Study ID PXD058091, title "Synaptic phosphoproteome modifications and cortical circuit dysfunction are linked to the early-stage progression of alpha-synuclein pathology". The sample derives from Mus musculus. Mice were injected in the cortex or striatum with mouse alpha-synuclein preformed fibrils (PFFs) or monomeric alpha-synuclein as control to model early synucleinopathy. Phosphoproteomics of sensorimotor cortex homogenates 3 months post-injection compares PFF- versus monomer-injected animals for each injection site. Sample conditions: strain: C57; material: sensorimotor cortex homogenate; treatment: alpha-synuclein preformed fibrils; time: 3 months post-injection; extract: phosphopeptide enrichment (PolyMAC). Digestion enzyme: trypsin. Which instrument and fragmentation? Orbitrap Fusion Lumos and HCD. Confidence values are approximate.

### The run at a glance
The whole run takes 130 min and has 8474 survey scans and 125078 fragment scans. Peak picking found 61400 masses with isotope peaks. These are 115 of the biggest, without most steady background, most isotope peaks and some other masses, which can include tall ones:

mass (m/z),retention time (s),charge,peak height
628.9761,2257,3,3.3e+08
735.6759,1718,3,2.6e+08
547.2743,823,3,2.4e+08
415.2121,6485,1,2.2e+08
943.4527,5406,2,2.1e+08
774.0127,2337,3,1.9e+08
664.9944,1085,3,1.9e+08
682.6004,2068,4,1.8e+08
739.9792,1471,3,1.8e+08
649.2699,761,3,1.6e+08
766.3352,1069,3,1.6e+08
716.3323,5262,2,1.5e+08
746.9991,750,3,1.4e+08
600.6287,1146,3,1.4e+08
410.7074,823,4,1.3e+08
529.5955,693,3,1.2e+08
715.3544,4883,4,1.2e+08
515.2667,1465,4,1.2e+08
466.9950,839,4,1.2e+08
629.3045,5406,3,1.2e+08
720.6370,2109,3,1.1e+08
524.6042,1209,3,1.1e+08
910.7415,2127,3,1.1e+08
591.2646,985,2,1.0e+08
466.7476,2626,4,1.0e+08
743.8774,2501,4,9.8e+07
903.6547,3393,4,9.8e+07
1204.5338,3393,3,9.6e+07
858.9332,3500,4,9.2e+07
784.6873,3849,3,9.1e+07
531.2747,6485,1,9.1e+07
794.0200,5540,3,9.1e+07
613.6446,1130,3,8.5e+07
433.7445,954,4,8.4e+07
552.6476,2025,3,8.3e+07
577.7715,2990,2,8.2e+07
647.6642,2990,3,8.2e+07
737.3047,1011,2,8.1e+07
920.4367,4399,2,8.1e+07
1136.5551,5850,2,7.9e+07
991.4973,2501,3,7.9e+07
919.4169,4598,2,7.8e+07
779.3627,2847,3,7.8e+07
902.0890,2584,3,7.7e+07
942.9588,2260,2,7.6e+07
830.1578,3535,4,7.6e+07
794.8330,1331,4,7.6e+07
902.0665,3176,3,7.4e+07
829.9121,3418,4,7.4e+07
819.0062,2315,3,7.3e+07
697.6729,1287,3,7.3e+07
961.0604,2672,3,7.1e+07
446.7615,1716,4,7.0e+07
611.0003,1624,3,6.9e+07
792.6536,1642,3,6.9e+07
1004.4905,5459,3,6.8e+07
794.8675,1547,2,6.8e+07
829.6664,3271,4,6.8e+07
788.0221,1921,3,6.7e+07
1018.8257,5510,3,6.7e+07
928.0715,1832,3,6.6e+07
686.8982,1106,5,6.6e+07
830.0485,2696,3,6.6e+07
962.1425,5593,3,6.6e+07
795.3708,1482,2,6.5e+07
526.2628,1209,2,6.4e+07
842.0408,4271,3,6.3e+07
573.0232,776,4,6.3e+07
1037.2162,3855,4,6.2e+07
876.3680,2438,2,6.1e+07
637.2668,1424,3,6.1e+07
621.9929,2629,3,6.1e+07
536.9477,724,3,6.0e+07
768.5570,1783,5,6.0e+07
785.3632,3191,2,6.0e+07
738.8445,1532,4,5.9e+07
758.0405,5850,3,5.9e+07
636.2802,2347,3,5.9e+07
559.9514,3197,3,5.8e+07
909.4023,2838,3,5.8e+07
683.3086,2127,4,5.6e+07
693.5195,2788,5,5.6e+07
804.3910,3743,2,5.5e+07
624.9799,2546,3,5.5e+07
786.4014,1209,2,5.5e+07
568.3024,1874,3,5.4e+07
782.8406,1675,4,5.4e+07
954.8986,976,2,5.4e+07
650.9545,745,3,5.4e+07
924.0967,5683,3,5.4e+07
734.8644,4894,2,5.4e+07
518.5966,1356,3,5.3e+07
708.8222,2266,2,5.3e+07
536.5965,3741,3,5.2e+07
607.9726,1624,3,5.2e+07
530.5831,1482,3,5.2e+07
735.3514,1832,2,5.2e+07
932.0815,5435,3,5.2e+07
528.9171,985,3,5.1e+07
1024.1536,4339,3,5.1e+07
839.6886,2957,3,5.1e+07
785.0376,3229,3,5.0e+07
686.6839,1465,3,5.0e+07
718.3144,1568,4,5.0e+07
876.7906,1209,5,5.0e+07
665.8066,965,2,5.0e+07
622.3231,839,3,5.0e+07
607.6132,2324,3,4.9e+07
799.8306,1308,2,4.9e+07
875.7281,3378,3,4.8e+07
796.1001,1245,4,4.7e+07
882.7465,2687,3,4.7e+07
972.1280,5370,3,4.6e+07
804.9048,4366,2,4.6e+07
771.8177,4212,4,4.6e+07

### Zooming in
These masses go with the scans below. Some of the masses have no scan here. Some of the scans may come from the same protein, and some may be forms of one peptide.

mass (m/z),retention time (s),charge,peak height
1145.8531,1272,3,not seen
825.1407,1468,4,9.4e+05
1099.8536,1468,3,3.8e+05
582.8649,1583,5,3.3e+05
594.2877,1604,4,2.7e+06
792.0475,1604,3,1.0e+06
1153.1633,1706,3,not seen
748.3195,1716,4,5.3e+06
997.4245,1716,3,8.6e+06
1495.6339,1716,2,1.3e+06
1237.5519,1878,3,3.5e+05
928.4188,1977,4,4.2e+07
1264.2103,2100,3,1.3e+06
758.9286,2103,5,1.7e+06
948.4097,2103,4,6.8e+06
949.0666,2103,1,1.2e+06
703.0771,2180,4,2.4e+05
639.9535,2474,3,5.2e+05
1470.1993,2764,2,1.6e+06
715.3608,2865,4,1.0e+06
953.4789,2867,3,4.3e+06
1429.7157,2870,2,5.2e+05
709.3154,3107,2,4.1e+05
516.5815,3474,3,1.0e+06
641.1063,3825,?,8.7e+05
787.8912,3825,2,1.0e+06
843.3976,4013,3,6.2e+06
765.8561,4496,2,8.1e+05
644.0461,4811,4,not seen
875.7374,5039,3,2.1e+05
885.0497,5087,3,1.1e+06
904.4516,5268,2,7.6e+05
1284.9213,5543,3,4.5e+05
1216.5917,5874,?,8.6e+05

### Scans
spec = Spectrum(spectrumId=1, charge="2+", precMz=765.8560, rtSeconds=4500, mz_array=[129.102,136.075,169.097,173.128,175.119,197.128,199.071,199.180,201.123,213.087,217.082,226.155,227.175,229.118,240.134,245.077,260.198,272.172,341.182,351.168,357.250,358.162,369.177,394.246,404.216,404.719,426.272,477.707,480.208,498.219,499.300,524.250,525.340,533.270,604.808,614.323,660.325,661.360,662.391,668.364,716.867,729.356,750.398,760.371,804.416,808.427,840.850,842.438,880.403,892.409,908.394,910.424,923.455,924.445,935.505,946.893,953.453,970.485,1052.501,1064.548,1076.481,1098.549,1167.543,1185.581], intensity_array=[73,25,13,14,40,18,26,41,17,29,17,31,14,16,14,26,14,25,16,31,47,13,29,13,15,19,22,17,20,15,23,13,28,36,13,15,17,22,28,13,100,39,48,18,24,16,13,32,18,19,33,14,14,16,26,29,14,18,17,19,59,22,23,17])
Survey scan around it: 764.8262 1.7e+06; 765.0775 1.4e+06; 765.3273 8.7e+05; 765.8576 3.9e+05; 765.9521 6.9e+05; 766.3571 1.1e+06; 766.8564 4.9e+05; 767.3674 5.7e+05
Interpretation: (pyro)-QLGSEC(cam)LHVS(ph)PKI (0.99)
From: Acyl-coenzyme A thioesterase 1 (Acot1, O55137)
Ion assignments: a2 (197.13), y2 (260.20), a4 (341.18), b4-H2O (351.17), y3 (357.25), b4 (369.18), y4-H3PO4 (426.27), b5-H2O (480.21), b5 (498.22), y4 (524.25), y5-H3PO4 (525.34), y11-H3PO4++ (604.81), parent-H3PO4++ (716.87), y6 (760.37), a8 (880.40), b8 (908.39), y9-H3PO4 (1064.55), b10-H3PO4 (1076.48)

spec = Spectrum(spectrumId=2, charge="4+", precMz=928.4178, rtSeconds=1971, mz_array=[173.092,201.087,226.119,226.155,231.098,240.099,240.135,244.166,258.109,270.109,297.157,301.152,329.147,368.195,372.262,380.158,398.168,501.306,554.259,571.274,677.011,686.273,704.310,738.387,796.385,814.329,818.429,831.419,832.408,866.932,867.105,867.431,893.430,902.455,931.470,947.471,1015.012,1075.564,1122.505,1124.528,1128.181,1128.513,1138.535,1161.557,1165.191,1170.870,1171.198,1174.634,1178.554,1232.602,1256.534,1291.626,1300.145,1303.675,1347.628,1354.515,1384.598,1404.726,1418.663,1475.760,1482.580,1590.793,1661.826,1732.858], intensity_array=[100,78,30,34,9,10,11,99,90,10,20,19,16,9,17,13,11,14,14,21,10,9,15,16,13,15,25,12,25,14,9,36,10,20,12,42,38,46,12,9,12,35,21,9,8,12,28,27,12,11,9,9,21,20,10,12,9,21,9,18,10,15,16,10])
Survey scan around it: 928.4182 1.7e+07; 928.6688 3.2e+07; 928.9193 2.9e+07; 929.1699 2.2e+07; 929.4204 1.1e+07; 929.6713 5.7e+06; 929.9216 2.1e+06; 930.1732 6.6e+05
Interpretation: AEGAGTEEEGT(ph)PKESEPQAAADATEVKESTEEKPK (0.60); alternatively AEGAGT(ph)EEEGTPKESEPQAAADATEVKESTEEKPK (0.25); alternatively AEGAGTEEEGTPKES(ph)EPQAAADATEVKESTEEKPK (0.15)
The peaks do not settle the modification site.
From: Brain acid soluble protein 1 (Basp1, Q91XV3)
Ion assignments (best match): a2 (173.09), b2 (201.09), internal PQ (226.12), y2-H2O (226.16), internal TE (231.10), b3-H2O (240.10), y2 (244.17), b3 (258.11), internal PQA (297.16), a4 (301.15), b4 (329.15), internal PQAA (368.20), y3 (372.26), y4 (501.31), internal PQAAAD (554.26), internal PKESE (571.27), y19+++ (677.01), y13++ (738.39), y7 (818.43), y15++ (831.42), y16++ (866.93), y24+++ (867.11), y17++ (902.46), y8 (947.47), y19++ (1015.01), y9 (1075.56), y31+++ (1128.18), y31+++ isotope (1128.51), y33+++ (1170.87), y33+++ isotope (1171.20), y10 (1174.63), y22-H2O++ (1178.55), y24-NH3++ (1291.63), y24++ (1300.15), y11 (1303.68), y12 (1404.73), y13 (1475.76), y14 (1590.79), y15 (1661.83), y16 (1732.86)

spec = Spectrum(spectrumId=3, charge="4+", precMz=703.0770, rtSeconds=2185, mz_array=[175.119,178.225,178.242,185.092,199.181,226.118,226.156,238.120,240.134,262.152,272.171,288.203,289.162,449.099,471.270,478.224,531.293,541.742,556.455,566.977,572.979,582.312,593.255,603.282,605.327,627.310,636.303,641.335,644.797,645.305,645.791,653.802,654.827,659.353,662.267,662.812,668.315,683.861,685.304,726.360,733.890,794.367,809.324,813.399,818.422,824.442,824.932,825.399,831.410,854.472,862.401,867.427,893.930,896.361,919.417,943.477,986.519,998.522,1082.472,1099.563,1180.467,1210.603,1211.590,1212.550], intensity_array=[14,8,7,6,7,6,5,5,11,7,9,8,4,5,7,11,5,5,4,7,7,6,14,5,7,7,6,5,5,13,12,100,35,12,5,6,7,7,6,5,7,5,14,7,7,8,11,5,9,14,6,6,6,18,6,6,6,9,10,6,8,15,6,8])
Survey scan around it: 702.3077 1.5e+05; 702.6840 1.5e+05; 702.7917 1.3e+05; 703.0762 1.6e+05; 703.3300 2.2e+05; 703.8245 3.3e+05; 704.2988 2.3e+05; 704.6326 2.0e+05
Interpretation: EKLETTQRPGPEVLS(ph)PASSEDSESR (0.85)
From: Kinesin-like protein KIF1A (Kif1a, P33173)
Ion assignments: y1 (175.12), b2-H2O (240.13), y2 (262.15), y4 (478.22), y5 (593.26), b12++ (683.86), y7 (809.32), b7-NH3 (813.40), b15-H3PO4++ (824.44), y8 (896.36), b8 (986.52)

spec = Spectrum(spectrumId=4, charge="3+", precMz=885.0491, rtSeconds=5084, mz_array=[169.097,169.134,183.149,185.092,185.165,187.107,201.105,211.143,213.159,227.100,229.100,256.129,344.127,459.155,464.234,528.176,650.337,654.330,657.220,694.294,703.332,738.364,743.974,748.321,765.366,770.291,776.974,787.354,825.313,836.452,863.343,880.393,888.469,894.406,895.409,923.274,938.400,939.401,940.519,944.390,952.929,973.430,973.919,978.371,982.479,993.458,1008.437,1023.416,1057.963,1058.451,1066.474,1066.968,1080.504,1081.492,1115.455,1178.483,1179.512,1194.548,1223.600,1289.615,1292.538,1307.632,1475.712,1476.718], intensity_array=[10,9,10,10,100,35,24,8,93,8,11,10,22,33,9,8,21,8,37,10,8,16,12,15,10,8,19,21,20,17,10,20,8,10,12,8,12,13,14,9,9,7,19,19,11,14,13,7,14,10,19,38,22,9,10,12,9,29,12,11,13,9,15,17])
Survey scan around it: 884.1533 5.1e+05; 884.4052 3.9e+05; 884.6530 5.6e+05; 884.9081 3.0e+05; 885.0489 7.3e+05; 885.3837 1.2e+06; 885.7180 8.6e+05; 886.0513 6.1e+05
Interpretation: LVLPMDDS(ph)EPALNSLDDTRHS(ph)PA (0.90); alternatively LVLPMDDS(ph)EPALNSLDDT(ph)RHSPA (0.10)
The peaks do not settle the modification site.
From: Sodium/hydrogen exchanger 6 (Slc9a6, A1L3P4)
Ion assignments (best match): y2-H2O (169.10), internal LP-CO (183.15), a2 (185.17), y2 (187.11), internal PM-CO (201.11), internal LP (211.14), b2 (213.16), internal PM (229.10), y3-H3PO4 (256.13), internal PMD (344.13), internal PMDD (459.16), y6-H3PO4 (650.34), y12-H3PO4++ (654.33), y12-H2O++ (694.29), y14-H3PO4++ (738.36), y6 (748.32), y7-H3PO4 (765.37), y14++ (787.35), y7 (863.34), y8-H3PO4 (880.39), y8 (978.37), y10-H3PO4 (1080.50), y20-H3PO4++ (1115.46), y10 (1178.48), y11-H3PO4 (1194.55), y11 (1292.54), y12-H3PO4 (1307.63), y14-H3PO4 (1475.71), y14-H3PO4 isotope (1476.72)

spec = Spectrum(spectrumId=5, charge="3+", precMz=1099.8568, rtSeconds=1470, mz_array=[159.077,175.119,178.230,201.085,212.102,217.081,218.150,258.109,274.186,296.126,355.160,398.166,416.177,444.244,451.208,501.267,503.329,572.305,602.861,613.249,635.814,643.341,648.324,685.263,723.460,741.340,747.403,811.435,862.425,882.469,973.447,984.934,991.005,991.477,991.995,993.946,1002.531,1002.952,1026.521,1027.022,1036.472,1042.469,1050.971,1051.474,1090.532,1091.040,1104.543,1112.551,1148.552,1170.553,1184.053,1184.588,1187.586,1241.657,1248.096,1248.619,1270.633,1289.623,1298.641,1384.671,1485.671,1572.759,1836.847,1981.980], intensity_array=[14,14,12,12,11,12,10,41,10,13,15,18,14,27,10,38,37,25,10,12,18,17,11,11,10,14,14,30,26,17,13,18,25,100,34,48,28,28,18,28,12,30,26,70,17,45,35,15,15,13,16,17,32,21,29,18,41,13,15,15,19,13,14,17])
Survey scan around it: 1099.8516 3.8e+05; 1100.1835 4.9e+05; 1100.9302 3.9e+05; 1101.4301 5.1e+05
Interpretation: AGEASAESTGAADGAAPEEGEAKKTEAPAAAGPEAK (0.90)
From: Brain acid soluble protein 1 (Basp1, Q91XV3)
Ion assignments: y2 (218.15), b3 (258.11), internal AGPE (355.16), b5-H2O (398.17), b5 (416.18), y4 (444.24), y5 (501.27), y6 (572.31), internal PEEGEA (613.25), y7 (643.34), y9 (811.44), y10 (882.47), y20++ (991.01), y21++ (1026.52), y21++ isotope (1027.02), y12 (1112.55), y28-NH3++ (1289.62)

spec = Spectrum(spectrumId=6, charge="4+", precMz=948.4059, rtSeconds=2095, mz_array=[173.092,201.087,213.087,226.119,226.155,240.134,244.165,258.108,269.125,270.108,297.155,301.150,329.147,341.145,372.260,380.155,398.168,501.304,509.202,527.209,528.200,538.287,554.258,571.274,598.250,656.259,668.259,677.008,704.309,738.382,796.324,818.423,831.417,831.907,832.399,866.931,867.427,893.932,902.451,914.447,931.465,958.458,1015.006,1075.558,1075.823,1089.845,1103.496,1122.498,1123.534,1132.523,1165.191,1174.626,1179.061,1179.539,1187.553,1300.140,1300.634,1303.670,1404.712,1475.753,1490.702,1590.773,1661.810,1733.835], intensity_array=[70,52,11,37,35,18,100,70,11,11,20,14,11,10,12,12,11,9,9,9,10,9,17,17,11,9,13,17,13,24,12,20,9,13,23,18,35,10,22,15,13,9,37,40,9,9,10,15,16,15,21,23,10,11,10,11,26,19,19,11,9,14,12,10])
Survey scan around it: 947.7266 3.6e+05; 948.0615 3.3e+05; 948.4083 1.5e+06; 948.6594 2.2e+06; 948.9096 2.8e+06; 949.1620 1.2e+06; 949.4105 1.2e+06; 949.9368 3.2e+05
Interpretation: AEGAGT(ph)EEEGT(ph)PKESEPQAAADATEVKESTEEKPK (0.85); alternatively AEGAGTEEEGT(ph)PKES(ph)EPQAAADATEVKESTEEKPK (0.10)
The peaks do not settle the modification site.
From: Brain acid soluble protein 1 (Basp1, Q91XV3)
Ion assignments (best match): a2 (173.09), b2 (201.09), internal PQ (226.12), y2-H2O (226.16), y2 (244.17), b3 (258.11), internal PQA (297.16), a4 (301.15), b4 (329.15), y3 (372.26), y4 (501.30), y9++ (538.29), internal PQAAAD (554.26), internal PKESE (571.27), b7-H3PO4 (598.25), y19+++ (677.01), y13++ (738.38), y7 (818.42), y15++ (831.42), y16++ (866.93), y16++ isotope (867.43), y17-NH3++ (893.93), y17++ (902.45), y19++ (1015.01), y9 (1075.56), y10 (1174.63), y22-NH3++ (1179.06), y22++ (1187.55), y24++ (1300.14), y24++ isotope (1300.63), y11 (1303.67), y12 (1404.71), y13 (1475.75), y14 (1590.77), y15 (1661.81)

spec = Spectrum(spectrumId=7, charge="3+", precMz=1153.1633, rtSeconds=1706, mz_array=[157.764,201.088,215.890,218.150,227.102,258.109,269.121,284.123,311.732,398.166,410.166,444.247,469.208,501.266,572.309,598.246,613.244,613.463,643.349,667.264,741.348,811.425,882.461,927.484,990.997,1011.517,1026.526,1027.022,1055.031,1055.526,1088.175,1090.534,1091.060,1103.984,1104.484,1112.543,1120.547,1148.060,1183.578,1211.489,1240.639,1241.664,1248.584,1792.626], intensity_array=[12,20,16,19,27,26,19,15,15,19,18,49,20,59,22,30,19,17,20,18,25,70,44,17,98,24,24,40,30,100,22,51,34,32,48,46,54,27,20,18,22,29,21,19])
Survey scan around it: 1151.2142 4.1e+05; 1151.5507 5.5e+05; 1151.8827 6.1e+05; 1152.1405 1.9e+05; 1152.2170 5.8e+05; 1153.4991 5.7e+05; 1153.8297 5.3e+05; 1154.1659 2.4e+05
Against scan 5, this peptide measures about 159.92 Da heavier. The peaks in common include that scan's y5, y6, y7, y9, y10, y12, y20++ and y21++.
Interpretation: AGEAS(ph)AES(ph)TGAADGAAPEEGEAKKTEAPAAAGPEAK (0.55); alternatively AGEAS(ph)AEST(ph)GAADGAAPEEGEAKKTEAPAAAGPEAK (0.35); alternatively AGEASAES(ph)T(ph)GAADGAAPEEGEAKKTEAPAAAGPEAK (0.05)
The peaks do not settle the modification site.
From: Brain acid soluble protein 1 (Basp1, Q91XV3)
Ion assignments (best match): internal EA (201.09), y2 (218.15), internal PE (227.10), b3 (258.11), internal GPE (284.12), b5-H3PO4 (398.17), y4 (444.25), b6-H3PO4 (469.21), y5 (501.27), y6 (572.31), b7-H3PO4 (598.25), internal PEEGEA (613.24), y7 (643.35), y9 (811.43), y10 (882.46), y20++ (991.00), y11 (1011.52), y21++ (1026.53), y21++ isotope (1027.02), y23++ (1090.53), y12 (1112.54), y24++ (1148.06), y25++ (1183.58), y13 (1240.64)

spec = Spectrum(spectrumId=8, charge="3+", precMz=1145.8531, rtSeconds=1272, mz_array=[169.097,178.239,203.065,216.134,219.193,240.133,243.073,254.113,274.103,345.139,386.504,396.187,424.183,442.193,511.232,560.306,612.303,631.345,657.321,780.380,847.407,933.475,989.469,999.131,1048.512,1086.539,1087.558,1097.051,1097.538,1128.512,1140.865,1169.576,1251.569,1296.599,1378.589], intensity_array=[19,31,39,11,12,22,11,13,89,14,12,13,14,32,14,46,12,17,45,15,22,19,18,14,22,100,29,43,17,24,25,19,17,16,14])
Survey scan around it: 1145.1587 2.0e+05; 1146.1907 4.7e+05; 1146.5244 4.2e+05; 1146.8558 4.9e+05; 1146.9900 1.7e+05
Interpretation: SDAAPAASDSKPSSAEPAPSSKET(ph)PAASEAPSSAAK (0.70); alternatively SDAAPAASDSKPSSAEPAPSS(ph)KETPAASEAPSSAAK (0.05); alternatively SDAAPAASDSKPSSAEPAPS(ph)SKETPAASEAPSSAAK (0.05)
The peaks do not settle the modification site.
From: Brain acid soluble protein 1 (Basp1, Q91XV3)
Ion assignments (best match): internal AP (169.10), b2 (203.07), internal SK (216.13), internal AAP (240.13), b3 (274.10), b4 (345.14), b5-H2O (424.18), b5 (442.19), y6 (560.31), y7 (631.35), y9 (847.41), y20-H3PO4++ (933.48), y12 (1086.54), y13-H3PO4 (1169.58), y14-H2O (1378.59)

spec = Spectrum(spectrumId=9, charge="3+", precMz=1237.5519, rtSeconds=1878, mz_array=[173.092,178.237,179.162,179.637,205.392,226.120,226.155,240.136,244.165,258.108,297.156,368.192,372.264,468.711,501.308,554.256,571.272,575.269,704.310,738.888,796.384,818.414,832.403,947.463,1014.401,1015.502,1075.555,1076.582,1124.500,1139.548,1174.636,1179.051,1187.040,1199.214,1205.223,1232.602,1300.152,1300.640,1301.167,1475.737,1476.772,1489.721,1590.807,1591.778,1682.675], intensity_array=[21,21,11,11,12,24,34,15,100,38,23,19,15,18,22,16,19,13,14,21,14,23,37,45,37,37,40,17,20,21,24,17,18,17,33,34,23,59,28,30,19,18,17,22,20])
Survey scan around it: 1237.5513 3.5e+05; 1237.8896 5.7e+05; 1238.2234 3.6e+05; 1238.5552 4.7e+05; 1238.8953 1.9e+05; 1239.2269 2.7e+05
Relative to scan 6, the neutral mass is about 79.96 Da lighter. Shared peaks include scan 6's y3, y4, y7, y9, y10, y13, y14 and y24++.
Interpretation: AEGAGTEEEGT(ph)PKESEPQAAADATEVKESTEEKPK (0.55); alternatively AEGAGT(ph)EEEGTPKESEPQAAADATEVKESTEEKPK (0.30)
The peaks do not settle the modification site.
From: Brain acid soluble protein 1 (Basp1, Q91XV3)
Ion assignments (best match): a2 (173.09), internal PQ (226.12), y2-H2O (226.16), y2 (244.17), b3 (258.11), internal PQA (297.16), internal PQAA (368.19), y3 (372.26), y4 (501.31), internal PQAAAD (554.26), internal PKESE (571.27), y7 (818.41), y8 (947.46), b11-H3PO4 (1014.40), y9 (1075.56), y10 (1174.64), y22-NH3++ (1179.05), y24++ (1300.15), y13 (1475.74), y14 (1590.81), b16 (1682.68)

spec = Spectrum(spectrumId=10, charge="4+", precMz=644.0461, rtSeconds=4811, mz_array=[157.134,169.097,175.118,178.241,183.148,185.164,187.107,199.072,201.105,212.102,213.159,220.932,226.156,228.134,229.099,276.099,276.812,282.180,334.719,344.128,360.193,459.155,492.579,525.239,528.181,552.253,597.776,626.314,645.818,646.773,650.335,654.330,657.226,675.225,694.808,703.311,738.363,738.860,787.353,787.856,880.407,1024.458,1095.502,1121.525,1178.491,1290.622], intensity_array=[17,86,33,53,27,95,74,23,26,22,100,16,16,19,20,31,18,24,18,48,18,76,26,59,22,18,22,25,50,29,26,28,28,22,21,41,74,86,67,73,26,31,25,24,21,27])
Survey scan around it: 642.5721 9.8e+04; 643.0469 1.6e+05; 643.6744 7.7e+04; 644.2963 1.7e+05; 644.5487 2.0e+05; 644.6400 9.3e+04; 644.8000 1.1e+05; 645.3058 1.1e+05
Relative to scan 4, the neutral mass is about 79.97 Da lighter. Shared peaks include that scan's b2, y2, y10 and y14++.
Interpretation: LVLPMDDSEPALNSLDDTRHS(ph)PA (0.85); alternatively LVLPMDDSEPALNSLDDT(ph)RHSPA (0.05)
The peaks do not settle the modification site.
From: Sodium/hydrogen exchanger 6 (Slc9a6, A1L3P4)
Ion assignments (best match): y2-H2O (169.10), a2 (185.16), y2 (187.11), b2 (213.16), internal PAL (282.18), internal PMD (344.13), internal PMDD (459.16), y14+++ (525.24), y11-H3PO4++ (597.78), y11++ (646.77), y6-H3PO4 (650.34), y12-H3PO4++ (654.33), y12-NH3++ (694.81), y12++ (703.31), y14-H3PO4++ (738.36), y14-H3PO4++ isotope (738.86), y14++ (787.35), y14++ isotope (787.86), y8-H3PO4 (880.41), y10 (1178.49)

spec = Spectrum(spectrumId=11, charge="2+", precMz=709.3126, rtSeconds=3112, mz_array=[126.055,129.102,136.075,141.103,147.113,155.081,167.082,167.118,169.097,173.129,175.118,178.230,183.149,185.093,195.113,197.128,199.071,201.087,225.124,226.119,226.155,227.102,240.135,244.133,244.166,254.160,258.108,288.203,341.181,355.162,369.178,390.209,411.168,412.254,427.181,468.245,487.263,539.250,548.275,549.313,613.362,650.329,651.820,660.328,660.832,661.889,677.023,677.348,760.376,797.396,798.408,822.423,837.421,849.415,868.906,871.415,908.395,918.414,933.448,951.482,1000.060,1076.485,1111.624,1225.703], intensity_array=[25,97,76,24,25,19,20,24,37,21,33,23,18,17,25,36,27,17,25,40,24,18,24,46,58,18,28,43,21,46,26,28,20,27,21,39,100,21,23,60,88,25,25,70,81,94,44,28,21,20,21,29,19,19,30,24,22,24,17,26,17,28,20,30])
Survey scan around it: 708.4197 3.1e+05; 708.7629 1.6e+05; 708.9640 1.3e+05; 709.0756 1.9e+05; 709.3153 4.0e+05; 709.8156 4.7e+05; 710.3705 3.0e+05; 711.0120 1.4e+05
Relative to scan 1, the neutral mass is about 113.09 Da lighter. Shared peaks include that scan's b4 and b8. Shifted by that mass: that scan's y2 to 147.11 (y1 here), y3 to 244.17 (y2 here), y4 to 411.17 (y3 here).
Interpretation: (pyro)-QLGSEC(cam)LHVS(ph)PK (0.99)
From: Acyl-coenzyme A thioesterase 1 (Acot1, O55137)
Ion assignments: y1-H2O (129.10), y1 (147.11), a2 (197.13), b2 (225.12), y2-H2O (226.16), y2 (244.17), a4 (341.18), b4 (369.18), y3 (411.17), y4-H3PO4 (412.25), y5-H3PO4 (549.31), parent-H3PO4++ (660.33), parent-H3PO4++ isotope (660.83), y6 (760.38), y7-H3PO4 (822.42), b8 (908.40), y8-H3PO4 (951.48), b10-H3PO4 (1076.49)

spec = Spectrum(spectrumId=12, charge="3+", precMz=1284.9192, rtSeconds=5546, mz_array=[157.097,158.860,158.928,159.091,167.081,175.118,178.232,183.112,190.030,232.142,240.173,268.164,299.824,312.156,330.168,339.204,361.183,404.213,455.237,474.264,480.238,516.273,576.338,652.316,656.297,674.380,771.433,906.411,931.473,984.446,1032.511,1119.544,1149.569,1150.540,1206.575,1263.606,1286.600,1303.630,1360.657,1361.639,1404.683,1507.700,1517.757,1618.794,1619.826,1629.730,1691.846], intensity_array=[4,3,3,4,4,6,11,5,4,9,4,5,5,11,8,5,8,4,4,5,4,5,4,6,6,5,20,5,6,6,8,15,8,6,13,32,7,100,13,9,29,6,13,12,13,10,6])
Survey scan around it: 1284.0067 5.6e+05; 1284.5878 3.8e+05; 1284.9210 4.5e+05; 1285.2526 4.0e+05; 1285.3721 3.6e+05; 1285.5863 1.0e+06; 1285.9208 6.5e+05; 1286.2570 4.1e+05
Interpretation: LSEMSVTLMRDPS(ph)MS(ph)PLGAATLTPSSTC(cam)PSLIEGR (0.85)
From: Kinesin-like protein KIF1A (Kif1a, P33173)
Ion assignments: y1 (175.12), b2-H2O (183.11), y2 (232.14), internal PLG (268.16), b3-H2O (312.16), b3 (330.17), internal PLGA (339.20), y3 (361.18), y4 (474.26), y12++ (652.32), y6 (674.38), y7 (771.43), y8 (931.47), y9 (1032.51), y10 (1119.54), y11 (1206.58), b11 (1263.61), y12-NH3 (1286.60), y12 (1303.63), b12 (1360.66), y13 (1404.68), y14 (1517.76), y15 (1618.79)

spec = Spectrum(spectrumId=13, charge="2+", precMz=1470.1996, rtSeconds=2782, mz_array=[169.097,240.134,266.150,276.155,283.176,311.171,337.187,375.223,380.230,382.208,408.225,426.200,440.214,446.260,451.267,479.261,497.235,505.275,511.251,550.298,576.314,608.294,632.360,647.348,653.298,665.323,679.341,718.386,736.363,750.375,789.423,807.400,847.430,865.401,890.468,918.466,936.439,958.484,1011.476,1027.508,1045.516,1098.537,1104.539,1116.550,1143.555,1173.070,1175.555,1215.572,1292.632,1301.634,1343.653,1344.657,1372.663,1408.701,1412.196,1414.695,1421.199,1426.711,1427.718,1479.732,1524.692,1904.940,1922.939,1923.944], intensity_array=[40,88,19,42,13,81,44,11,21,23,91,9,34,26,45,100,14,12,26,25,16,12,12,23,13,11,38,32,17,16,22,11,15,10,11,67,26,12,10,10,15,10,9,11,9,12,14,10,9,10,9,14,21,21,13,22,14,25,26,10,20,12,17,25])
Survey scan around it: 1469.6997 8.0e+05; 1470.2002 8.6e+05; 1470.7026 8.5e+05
Interpretation: APAPAAPAAAEPQAEAPAAAASS(ph)EQSVAVKE picked at isotope +1 (0.80); alternatively APAPAAPAAAEPQAEAPAAAASSEQS(ph)VAVKE picked at isotope +1 (0.10); alternatively APAPAAPAAAEPQAEAPAAAAS(ph)SEQSVAVKE picked at isotope +1 (0.10)
The peaks do not settle the modification site.
From: Brain acid soluble protein 1 (Basp1, Q91XV3)
Ion assignments (best match): b2 (169.10), b3 (240.13), internal PAP (266.15), y2 (276.16), internal APAA (311.17), b4 (337.19), y3 (375.22), a5 (380.23), internal PAAAA (382.21), b5 (408.23), internal AEPQ (426.20), internal PAAAE (440.21), y4 (446.26), a6 (451.27), b6 (479.26), internal PQAEA (497.24), internal PAPAAP (505.28), b7 (576.31), y6 (632.36), b8 (647.35), b9 (718.39), b10 (789.42), a11 (890.47), b11 (918.47), y9-H3PO4 (958.48), y10-H3PO4 (1045.52), y11-H3PO4 (1116.55), b15 (1343.65), b15 isotope (1344.66), b16 (1414.70), y15-H3PO4 (1426.71), y15-H3PO4 isotope (1427.72), y15 (1524.69), y20-H3PO4 (1922.94), y20-H3PO4 isotope (1923.94)

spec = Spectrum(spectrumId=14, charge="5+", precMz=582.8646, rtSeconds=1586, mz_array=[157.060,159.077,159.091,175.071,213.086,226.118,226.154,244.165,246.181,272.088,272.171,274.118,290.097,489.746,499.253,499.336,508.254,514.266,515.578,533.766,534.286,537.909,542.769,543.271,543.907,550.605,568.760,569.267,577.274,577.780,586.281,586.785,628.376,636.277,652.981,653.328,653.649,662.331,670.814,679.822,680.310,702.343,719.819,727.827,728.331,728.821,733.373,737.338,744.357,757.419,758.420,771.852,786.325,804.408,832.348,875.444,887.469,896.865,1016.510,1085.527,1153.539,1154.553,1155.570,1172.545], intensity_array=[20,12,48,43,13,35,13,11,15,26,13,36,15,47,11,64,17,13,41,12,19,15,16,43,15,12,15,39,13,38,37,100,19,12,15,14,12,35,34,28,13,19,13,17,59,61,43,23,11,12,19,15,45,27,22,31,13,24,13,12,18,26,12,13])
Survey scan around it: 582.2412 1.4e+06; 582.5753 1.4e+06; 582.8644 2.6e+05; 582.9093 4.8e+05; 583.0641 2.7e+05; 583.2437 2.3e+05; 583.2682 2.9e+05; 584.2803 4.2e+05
Interpretation: KAEGAGTEEEGT(ph)PKESEPQAAADATEVK (0.60); alternatively KAEGAGT(ph)EEEGTPKESEPQAAADATEVK (0.15); alternatively KAEGAGTEEEGTPKES(ph)EPQAAADATEVK (0.15)
The peaks do not settle the modification site.
From: Brain acid soluble protein 1 (Basp1, Q91XV3)
Ion assignments (best match): y2 (246.18), b6 (514.27), y6 (662.33), parent++++ (728.33), y7 (733.37), b8 (744.36), y8 (804.41), b16-H2O++ (832.35), y9 (875.44), b17-H2O++ (896.87)

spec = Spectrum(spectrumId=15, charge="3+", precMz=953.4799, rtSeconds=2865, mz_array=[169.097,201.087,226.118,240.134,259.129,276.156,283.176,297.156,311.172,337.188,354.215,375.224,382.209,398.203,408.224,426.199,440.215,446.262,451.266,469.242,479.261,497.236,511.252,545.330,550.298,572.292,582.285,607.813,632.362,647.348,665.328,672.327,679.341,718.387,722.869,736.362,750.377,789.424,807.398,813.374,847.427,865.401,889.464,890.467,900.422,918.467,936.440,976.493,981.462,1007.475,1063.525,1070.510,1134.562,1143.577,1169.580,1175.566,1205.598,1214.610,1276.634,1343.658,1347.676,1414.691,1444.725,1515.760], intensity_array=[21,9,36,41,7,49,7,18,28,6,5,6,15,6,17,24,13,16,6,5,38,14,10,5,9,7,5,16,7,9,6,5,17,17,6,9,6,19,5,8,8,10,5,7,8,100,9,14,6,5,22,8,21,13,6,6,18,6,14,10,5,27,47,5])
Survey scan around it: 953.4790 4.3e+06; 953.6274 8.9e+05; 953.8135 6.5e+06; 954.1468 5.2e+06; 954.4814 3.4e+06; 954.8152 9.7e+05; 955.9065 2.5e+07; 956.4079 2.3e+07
Interpretation: APAPAAPAAAEPQAEAPAAAASSEQSVAVKE (0.98)
From: Brain acid soluble protein 1 (Basp1, Q91XV3)
Ion assignments: b2 (169.10), internal AE (201.09), internal PQ (226.12), b3 (240.13), y2-NH3 (259.13), y2 (276.16), internal PQA (297.16), internal APAA (311.17), b4 (337.19), y3 (375.22), internal PAAAA (382.21), b5 (408.22), internal AEPQ (426.20), internal PAAAE (440.22), y4 (446.26), a6 (451.27), internal PAAAAS (469.24), b6 (479.26), internal PQAEA (497.24), y5 (545.33), y6 (632.36), b8 (647.35), y14-H2O++ (665.33), b9 (718.39), y15++ (722.87), b10 (789.42), y8 (889.46), a11 (890.47), b11 (918.47), y9 (976.49), y10 (1063.53), y11 (1134.56), b13 (1143.58), y12 (1205.60), b14 (1214.61), y13 (1276.63), b15 (1343.66), y14 (1347.68), b16 (1414.69), y15 (1444.73), y16 (1515.76)

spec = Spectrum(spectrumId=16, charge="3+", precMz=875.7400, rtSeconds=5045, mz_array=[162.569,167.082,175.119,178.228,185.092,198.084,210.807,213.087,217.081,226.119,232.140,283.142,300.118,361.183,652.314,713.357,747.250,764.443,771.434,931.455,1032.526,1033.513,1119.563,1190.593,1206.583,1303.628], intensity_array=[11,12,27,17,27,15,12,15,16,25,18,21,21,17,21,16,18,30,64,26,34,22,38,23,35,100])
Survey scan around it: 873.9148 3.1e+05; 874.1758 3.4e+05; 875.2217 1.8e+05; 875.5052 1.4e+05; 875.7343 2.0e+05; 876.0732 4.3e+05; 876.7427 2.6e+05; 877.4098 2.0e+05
Compared with scan 12, the neutral mass is about 1227.54 Da lighter. Shared peaks include scan 12's y1, y2, y3, y7, y8, y11, y12 and y12++.
Interpretation: DPSMS(ph)PLGAATLTPSSTC(cam)PSLIEGR (0.75); alternatively DPSMSPLGAAT(ph)LTPSSTC(cam)PSLIEGR (0.05); alternatively DPSMSPLGAATLT(ph)PSSTC(cam)PSLIEGR (0.05)
The peaks do not settle the modification site.
From: Kinesin-like protein KIF1A (Kif1a, P33173)
Ion assignments (best match): y1 (175.12), a2 (185.09), b2 (213.09), y2 (232.14), b3 (300.12), y3 (361.18), y12++ (652.31), y7 (771.43), y8 (931.46), y11 (1206.58), y12 (1303.63)

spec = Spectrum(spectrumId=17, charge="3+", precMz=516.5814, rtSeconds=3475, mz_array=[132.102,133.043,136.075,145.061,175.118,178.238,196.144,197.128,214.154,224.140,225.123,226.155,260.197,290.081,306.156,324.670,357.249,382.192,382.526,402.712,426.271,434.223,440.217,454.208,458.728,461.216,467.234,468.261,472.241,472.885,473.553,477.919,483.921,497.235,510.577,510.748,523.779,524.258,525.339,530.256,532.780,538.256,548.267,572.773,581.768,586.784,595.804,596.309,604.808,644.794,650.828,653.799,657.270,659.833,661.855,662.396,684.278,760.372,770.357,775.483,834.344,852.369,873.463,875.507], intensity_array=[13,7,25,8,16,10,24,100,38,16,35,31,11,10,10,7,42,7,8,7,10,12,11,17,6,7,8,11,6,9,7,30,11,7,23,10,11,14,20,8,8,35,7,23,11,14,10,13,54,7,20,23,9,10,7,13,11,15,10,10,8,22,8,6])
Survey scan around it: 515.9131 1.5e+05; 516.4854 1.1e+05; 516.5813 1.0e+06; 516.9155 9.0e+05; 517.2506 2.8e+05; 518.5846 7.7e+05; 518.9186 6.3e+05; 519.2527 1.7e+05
Against scan 1, the neutral mass is about 17.02 Da heavier. The peaks in common include scan 1's y2, y3, y4 and y6.
Interpretation: QLGSEC(cam)LHVS(ph)PKI (0.99)
From: Acyl-coenzyme A thioesterase 1 (Acot1, O55137)
Ion assignments: y1 (132.10), immonium C(cam) (133.04), internal GS (145.06), a2 (214.15), b2-H2O (224.14), b2-NH3 (225.12), internal PK (226.16), y2 (260.20), internal EC(cam) (290.08), y3 (357.25), y4-H3PO4 (426.27), b8-H2O++ (454.21), y8-H3PO4++ (468.26), parent-H3PO4+++ (483.92), b5-H2O (497.24), parent-H2O+++ (510.58), y4 (524.26), y5-H3PO4 (525.34), y9-H3PO4++ (532.78), y9-H2O++ (572.77), y9++ (581.77), y11-H3PO4++ (604.81), y11-H2O++ (644.79), y11++ (653.80), b6-H2O (657.27), b12-H3PO4++ (659.83), y6-H3PO4 (662.40), y6 (760.37), b7-H2O (770.36), y7-H3PO4 (775.48), y7 (873.46)

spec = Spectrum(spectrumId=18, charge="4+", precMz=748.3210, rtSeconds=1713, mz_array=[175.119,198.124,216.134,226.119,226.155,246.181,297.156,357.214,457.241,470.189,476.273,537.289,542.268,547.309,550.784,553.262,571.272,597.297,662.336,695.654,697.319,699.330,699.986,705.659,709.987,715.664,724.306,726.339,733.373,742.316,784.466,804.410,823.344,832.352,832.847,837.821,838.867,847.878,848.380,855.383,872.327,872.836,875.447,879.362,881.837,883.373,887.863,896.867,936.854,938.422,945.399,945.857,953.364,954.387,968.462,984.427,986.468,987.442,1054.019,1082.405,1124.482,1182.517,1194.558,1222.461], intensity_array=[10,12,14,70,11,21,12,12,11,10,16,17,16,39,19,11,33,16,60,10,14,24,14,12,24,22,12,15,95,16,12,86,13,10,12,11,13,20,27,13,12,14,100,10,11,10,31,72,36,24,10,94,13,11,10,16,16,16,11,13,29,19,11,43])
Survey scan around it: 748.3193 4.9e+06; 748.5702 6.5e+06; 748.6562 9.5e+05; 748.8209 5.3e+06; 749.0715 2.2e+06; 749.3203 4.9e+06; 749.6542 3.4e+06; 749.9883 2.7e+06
Interpretation: KAEGAGT(ph)EEEGT(ph)PKESEPQAAADATEVK (0.95); alternatively KAEGAGT(ph)EEEGTPKES(ph)EPQAAADATEVK (0.05)
The peaks do not settle the modification site.
From: Brain acid soluble protein 1 (Basp1, Q91XV3)
Ion assignments (best match): internal PQ-CO (198.12), internal PQ (226.12), internal PK (226.16), y2 (246.18), internal PQA (297.16), y3-H2O (357.21), b5 (457.24), y4 (476.27), y11-NH3++ (542.27), y5 (547.31), y11++ (550.78), internal PKESE (571.27), b7-H3PO4 (597.30), y6 (662.34), b14-H3PO4++ (724.31), b8-H3PO4 (726.34), y7 (733.37), y8 (804.41), b16-H3PO4++ (832.35), b16-H3PO4++ isotope (832.85), b15++ (837.82), b9-H3PO4 (855.38), b16-H2O++ (872.33), b16-H2O++ isotope (872.84), y9 (875.45), b17-H3PO4++ (896.87), b17-H2O++ (936.85), b18-H3PO4++ (945.40), b17++ (945.86), b9 (953.36), b10-H3PO4 (984.43), b10 (1082.41)

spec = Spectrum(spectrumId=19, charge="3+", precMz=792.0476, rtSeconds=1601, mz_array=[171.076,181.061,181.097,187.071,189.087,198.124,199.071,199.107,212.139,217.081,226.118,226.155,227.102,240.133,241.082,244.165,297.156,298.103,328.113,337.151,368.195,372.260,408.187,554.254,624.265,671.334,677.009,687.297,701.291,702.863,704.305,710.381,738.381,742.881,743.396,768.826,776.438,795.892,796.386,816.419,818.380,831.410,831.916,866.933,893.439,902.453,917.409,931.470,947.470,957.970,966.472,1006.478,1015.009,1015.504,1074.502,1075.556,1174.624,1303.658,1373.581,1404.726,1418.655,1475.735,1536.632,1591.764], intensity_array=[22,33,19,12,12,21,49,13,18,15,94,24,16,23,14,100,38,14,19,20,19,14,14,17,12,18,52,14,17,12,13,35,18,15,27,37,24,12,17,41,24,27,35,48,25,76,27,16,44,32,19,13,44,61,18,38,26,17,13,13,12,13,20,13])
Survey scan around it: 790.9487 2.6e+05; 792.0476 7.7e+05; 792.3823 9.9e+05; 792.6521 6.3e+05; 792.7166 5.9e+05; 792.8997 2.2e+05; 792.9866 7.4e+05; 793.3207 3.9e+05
Relative to scan 6, the neutral mass is about 1416.47 Da lighter. Shared peaks include scan 6's y12, y13, y13++, y15++, y16++, y17++, y19++ and y19+++.
Interpretation: ESEPQAAADATEVKESTEEKPK (0.99)
From: Brain acid soluble protein 1 (Basp1, Q91XV3)
Ion assignments: internal AD (187.07), a2 (189.09), internal PQ-CO (198.12), b2-H2O (199.07), internal EP-CO (199.11), b2 (217.08), internal PQ (226.12), y2-H2O (226.16), internal EP (227.10), y2 (244.17), internal PQA (297.16), b3-H2O (328.11), internal PQAA (368.20), y3 (372.26), internal PQAAAD (554.25), b6-H2O (624.27), y19+++ (677.01), y12++ (702.86), y13++ (738.38), y14++ (795.89), y15++ (831.41), y15++ isotope (831.92), y16++ (866.93), y17-H2O++ (893.44), y17++ (902.45), y8 (947.47), y18-NH3++ (957.97), y18++ (966.47), y19-NH3++ (1006.48), y19++ (1015.01), y19++ isotope (1015.50), y9 (1075.56), y10 (1174.62), y11 (1303.66), y12 (1404.73), y13 (1475.74)

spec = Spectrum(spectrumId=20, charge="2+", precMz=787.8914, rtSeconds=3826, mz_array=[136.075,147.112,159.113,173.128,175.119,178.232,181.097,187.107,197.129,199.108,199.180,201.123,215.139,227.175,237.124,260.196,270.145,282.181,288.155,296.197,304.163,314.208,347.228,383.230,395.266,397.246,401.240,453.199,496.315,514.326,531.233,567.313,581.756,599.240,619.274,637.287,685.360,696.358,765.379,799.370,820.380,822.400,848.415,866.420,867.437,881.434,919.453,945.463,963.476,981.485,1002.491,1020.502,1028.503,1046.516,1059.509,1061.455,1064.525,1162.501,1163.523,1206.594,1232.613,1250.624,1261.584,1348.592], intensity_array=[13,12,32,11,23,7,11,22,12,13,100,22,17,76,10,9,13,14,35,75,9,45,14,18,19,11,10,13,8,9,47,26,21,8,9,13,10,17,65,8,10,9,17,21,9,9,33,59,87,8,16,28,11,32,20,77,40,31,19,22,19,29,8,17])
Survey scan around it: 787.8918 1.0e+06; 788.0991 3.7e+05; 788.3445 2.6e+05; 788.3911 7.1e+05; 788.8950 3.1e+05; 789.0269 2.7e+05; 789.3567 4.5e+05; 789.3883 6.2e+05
Interpretation: LLSVTPTS(ph)EGYSIK (0.90); alternatively LLSVTPT(ph)SEGYSIK (0.05)
The peaks do not settle the modification site.
From: Adipose-secreted signaling protein (Adissp, Q9D1K7)
Ion assignments (best match): immonium Y (136.08), y1 (147.11), internal SV-CO (159.11), internal LS-CO (173.13), internal TP-H2O (181.10), internal SV (187.11), internal TP (199.11), a2 (199.18), internal LS (201.12), b2 (227.18), y2 (260.20), internal SVT-H2O (270.15), internal SVT (288.16), b3-H2O (296.20), b3 (314.21), y3 (347.23), b4-H2O (395.27), internal LSVT (401.24), b5-H2O (496.32), b5 (514.33), y9++ (531.23), y5 (567.31), y10++ (581.76), y6 (696.36), y7-H3PO4 (765.38), y8-H3PO4 (866.42), y9-H3PO4 (963.48), y9 (1061.46), y10-H3PO4 (1064.53), y10 (1162.50), y12-H3PO4 (1250.62), y11 (1261.58), y12 (1348.59)

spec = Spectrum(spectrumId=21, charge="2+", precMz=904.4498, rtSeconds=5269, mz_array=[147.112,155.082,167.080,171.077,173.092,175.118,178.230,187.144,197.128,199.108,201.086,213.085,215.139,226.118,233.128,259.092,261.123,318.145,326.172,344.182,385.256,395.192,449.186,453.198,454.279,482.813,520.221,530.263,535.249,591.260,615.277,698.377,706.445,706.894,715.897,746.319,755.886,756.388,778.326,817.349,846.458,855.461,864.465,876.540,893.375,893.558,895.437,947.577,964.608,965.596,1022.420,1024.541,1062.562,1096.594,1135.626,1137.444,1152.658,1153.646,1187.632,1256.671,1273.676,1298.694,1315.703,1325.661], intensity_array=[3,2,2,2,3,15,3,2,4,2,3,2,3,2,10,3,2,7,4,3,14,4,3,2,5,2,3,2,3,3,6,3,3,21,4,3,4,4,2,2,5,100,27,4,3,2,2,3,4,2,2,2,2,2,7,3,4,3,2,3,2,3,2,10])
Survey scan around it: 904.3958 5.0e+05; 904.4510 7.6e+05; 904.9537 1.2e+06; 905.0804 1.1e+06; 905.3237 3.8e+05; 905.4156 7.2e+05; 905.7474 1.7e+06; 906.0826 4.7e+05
Interpretation: (pyro)-QSVPYGMAAVIRS(ph)PLR (0.99)
From: Junctophilin-3 (Jph3, Q9ET77)
Ion assignments: a2 (171.08), y1 (175.12), internal VP (197.13), internal PY-CO (233.13), internal PY (261.12), internal PYG (318.15), y3 (385.26), b4 (395.19), internal PYGM (449.19), y4-H3PO4 (454.28), y9-H3PO4++ (482.81), internal PYGMA (520.22), internal PYGMAA (591.26), b6 (615.28), y13-H3PO4++ (706.89), b7 (746.32), y13++ (755.89), y13++ isotope (756.39), b8 (817.35), parent-H3PO4++ (855.46), y8-H3PO4 (893.56), parent-H2O++ (895.44), y9-H3PO4 (964.61), y11-H3PO4 (1152.66), b13-H3PO4 (1325.66)

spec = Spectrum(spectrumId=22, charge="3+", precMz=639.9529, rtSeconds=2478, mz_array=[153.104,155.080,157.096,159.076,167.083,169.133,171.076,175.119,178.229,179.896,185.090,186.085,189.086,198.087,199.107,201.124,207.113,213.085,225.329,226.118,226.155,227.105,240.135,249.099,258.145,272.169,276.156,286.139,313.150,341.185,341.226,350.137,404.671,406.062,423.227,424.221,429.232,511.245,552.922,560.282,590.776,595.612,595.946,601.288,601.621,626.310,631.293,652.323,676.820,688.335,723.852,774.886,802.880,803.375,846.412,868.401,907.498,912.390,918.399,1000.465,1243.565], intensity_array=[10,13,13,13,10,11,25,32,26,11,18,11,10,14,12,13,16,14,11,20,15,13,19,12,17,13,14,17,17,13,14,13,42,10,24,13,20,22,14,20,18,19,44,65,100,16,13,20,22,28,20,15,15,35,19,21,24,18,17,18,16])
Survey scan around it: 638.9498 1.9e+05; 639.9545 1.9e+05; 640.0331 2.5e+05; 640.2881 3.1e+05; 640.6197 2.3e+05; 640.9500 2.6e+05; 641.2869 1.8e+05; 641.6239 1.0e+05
Interpretation: QSGTAKIS(ph)FDDQHFEK (0.60); alternatively QS(ph)GTAKISFDDQHFEK (0.25); alternatively QSGT(ph)AKISFDDQHFEK (0.15)
The peaks do not settle the modification site.
From: Kinesin-like protein KIF1A (Kif1a, P33173)
Ion assignments (best match): b2-H2O (198.09), y2-H2O (258.15), y2 (276.16), y3 (423.23), y4 (560.28), y5 (688.34), y12-H3PO4++ (723.85), y14-H3PO4++ (802.88), y6 (803.38), y15-H3PO4++ (846.41), y7 (918.40), b9 (1000.47)

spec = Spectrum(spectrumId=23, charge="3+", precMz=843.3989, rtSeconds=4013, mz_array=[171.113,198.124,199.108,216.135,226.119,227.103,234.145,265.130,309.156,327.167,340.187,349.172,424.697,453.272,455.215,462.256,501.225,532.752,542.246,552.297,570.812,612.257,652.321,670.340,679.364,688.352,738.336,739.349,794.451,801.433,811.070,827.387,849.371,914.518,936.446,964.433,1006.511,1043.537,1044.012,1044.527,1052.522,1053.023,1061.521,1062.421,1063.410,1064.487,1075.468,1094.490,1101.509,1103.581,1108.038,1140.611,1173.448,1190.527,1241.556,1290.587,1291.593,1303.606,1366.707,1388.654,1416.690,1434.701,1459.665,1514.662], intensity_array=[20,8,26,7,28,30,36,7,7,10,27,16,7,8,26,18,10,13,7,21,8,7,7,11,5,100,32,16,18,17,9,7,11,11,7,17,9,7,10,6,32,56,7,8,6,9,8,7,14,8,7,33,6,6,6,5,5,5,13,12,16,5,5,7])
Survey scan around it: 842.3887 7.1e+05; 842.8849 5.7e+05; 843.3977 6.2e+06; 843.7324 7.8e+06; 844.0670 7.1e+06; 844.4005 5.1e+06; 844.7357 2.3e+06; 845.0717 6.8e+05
Interpretation: TPQPC(cam)SRPAS(ph)PEPELLPELDSK (0.95)
From: Kinesin-like protein KIF1A (Kif1a, P33173)
Ion assignments: a2 (171.11), internal PQ-CO (198.12), b2 (199.11), y2-H2O (216.14), internal PQ (226.12), internal PE (227.10), y2 (234.15), b3-H2O (309.16), b3 (327.17), internal PEL (340.19), y3 (349.17), internal PELL (453.27), internal PELD (455.22), y4 (462.26), internal PC(cam)SR (501.23), b10-H3PO4++ (532.75), internal PELDS (542.25), y10++ (570.81), y6-H2O (670.34), internal PEPELL (679.36), y6 (688.35), y7 (801.43), b7 (827.39), y8 (914.52), y19-H3PO4++ (1052.52), y19-H3PO4++ isotope (1053.02), b10-H3PO4 (1064.49), y19++ (1101.51), y10 (1140.61), b12-H3PO4 (1290.59), b12-H3PO4 isotope (1291.59), y12 (1366.71)

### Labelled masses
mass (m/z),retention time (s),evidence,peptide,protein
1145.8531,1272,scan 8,SDAAPAASDSKPSSAEPAPSSKET(ph)PAASEAPSSAAK (site uncertain),Basp1
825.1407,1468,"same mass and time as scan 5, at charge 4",AGEASAESTGAADGAAPEEGEAKKTEAPAAAGPEAK,Basp1
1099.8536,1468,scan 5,AGEASAESTGAADGAAPEEGEAKKTEAPAAAGPEAK,Basp1
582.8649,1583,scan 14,KAEGAGTEEEGT(ph)PKESEPQAAADATEVK (site uncertain),Basp1
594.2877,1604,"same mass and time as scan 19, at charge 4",ESEPQAAADATEVKESTEEKPK,Basp1
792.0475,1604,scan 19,ESEPQAAADATEVKESTEEKPK,Basp1
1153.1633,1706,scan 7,AGEAS(ph)AES(ph)TGAADGAAPEEGEAKKTEAPAAAGPEAK (site uncertain),Basp1
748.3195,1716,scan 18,KAEGAGT(ph)EEEGT(ph)PKESEPQAAADATEVK (site uncertain),Basp1
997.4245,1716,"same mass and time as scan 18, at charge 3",KAEGAGT(ph)EEEGT(ph)PKESEPQAAADATEVK (site uncertain),Basp1
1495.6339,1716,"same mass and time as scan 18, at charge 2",KAEGAGT(ph)EEEGT(ph)PKESEPQAAADATEVK (site uncertain),Basp1
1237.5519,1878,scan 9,AEGAGTEEEGT(ph)PKESEPQAAADATEVKESTEEKPK (site uncertain),Basp1
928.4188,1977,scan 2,AEGAGTEEEGT(ph)PKESEPQAAADATEVKESTEEKPK (site uncertain),Basp1
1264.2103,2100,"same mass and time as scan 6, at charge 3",AEGAGT(ph)EEEGT(ph)PKESEPQAAADATEVKESTEEKPK (site uncertain),Basp1
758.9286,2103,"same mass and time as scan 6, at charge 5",AEGAGT(ph)EEEGT(ph)PKESEPQAAADATEVKESTEEKPK (site uncertain),Basp1
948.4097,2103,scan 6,AEGAGT(ph)EEEGT(ph)PKESEPQAAADATEVKESTEEKPK (site uncertain),Basp1
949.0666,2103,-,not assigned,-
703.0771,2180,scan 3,EKLETTQRPGPEVLS(ph)PASSEDSESR,Kif1a
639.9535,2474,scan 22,QSGTAKIS(ph)FDDQHFEK (site uncertain),Kif1a
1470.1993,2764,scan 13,APAPAAPAAAEPQAEAPAAAASS(ph)EQSVAVKE picked at isotope +1 (site uncertain),Basp1
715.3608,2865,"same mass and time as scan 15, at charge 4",APAPAAPAAAEPQAEAPAAAASSEQSVAVKE,Basp1
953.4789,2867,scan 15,APAPAAPAAAEPQAEAPAAAASSEQSVAVKE,Basp1
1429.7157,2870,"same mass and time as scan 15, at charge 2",APAPAAPAAAEPQAEAPAAAASSEQSVAVKE,Basp1
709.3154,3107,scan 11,(pyro)-QLGSEC(cam)LHVS(ph)PK,Acot1
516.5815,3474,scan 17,QLGSEC(cam)LHVS(ph)PKI,Acot1
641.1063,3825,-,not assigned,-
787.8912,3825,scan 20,LLSVTPTS(ph)EGYSIK (site uncertain),Adissp
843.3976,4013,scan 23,TPQPC(cam)SRPAS(ph)PEPELLPELDSK,Kif1a
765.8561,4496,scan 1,(pyro)-QLGSEC(cam)LHVS(ph)PKI,Acot1
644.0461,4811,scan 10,LVLPMDDSEPALNSLDDTRHS(ph)PA (site uncertain),Slc9a6
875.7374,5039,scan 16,DPSMS(ph)PLGAATLTPSSTC(cam)PSLIEGR (site uncertain),Kif1a
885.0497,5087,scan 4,LVLPMDDS(ph)EPALNSLDDTRHS(ph)PA (site uncertain),Slc9a6
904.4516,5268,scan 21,(pyro)-QSVPYGMAAVIRS(ph)PLR,Jph3
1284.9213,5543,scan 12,LSEMSVTLMRDPS(ph)MS(ph)PLGAATLTPSSTC(cam)PSLIEGR,Kif1a
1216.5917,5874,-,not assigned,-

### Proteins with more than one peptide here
- Scans 1, 11 and 17: 2 peptides of Acyl-coenzyme A thioesterase 1 (Acot1, O55137). These scans cover residues 407-419 of its 419 residues.
- Scans 2, 5, 6, 7, 8, 9, 13, 14, 15, 18 and 19: 6 peptides of Brain acid soluble protein 1 (Basp1, Q91XV3). These scans cover residues 25-60 and 124-226 of its 226 residues.
- Scans 3, 12, 16, 22 and 23: 5 peptides of Kinesin-like protein KIF1A (Kif1a, P33173). These scans cover residues 905-920, 1404-1428, 1486-1520 and 1528-1549 of its 1695 residues.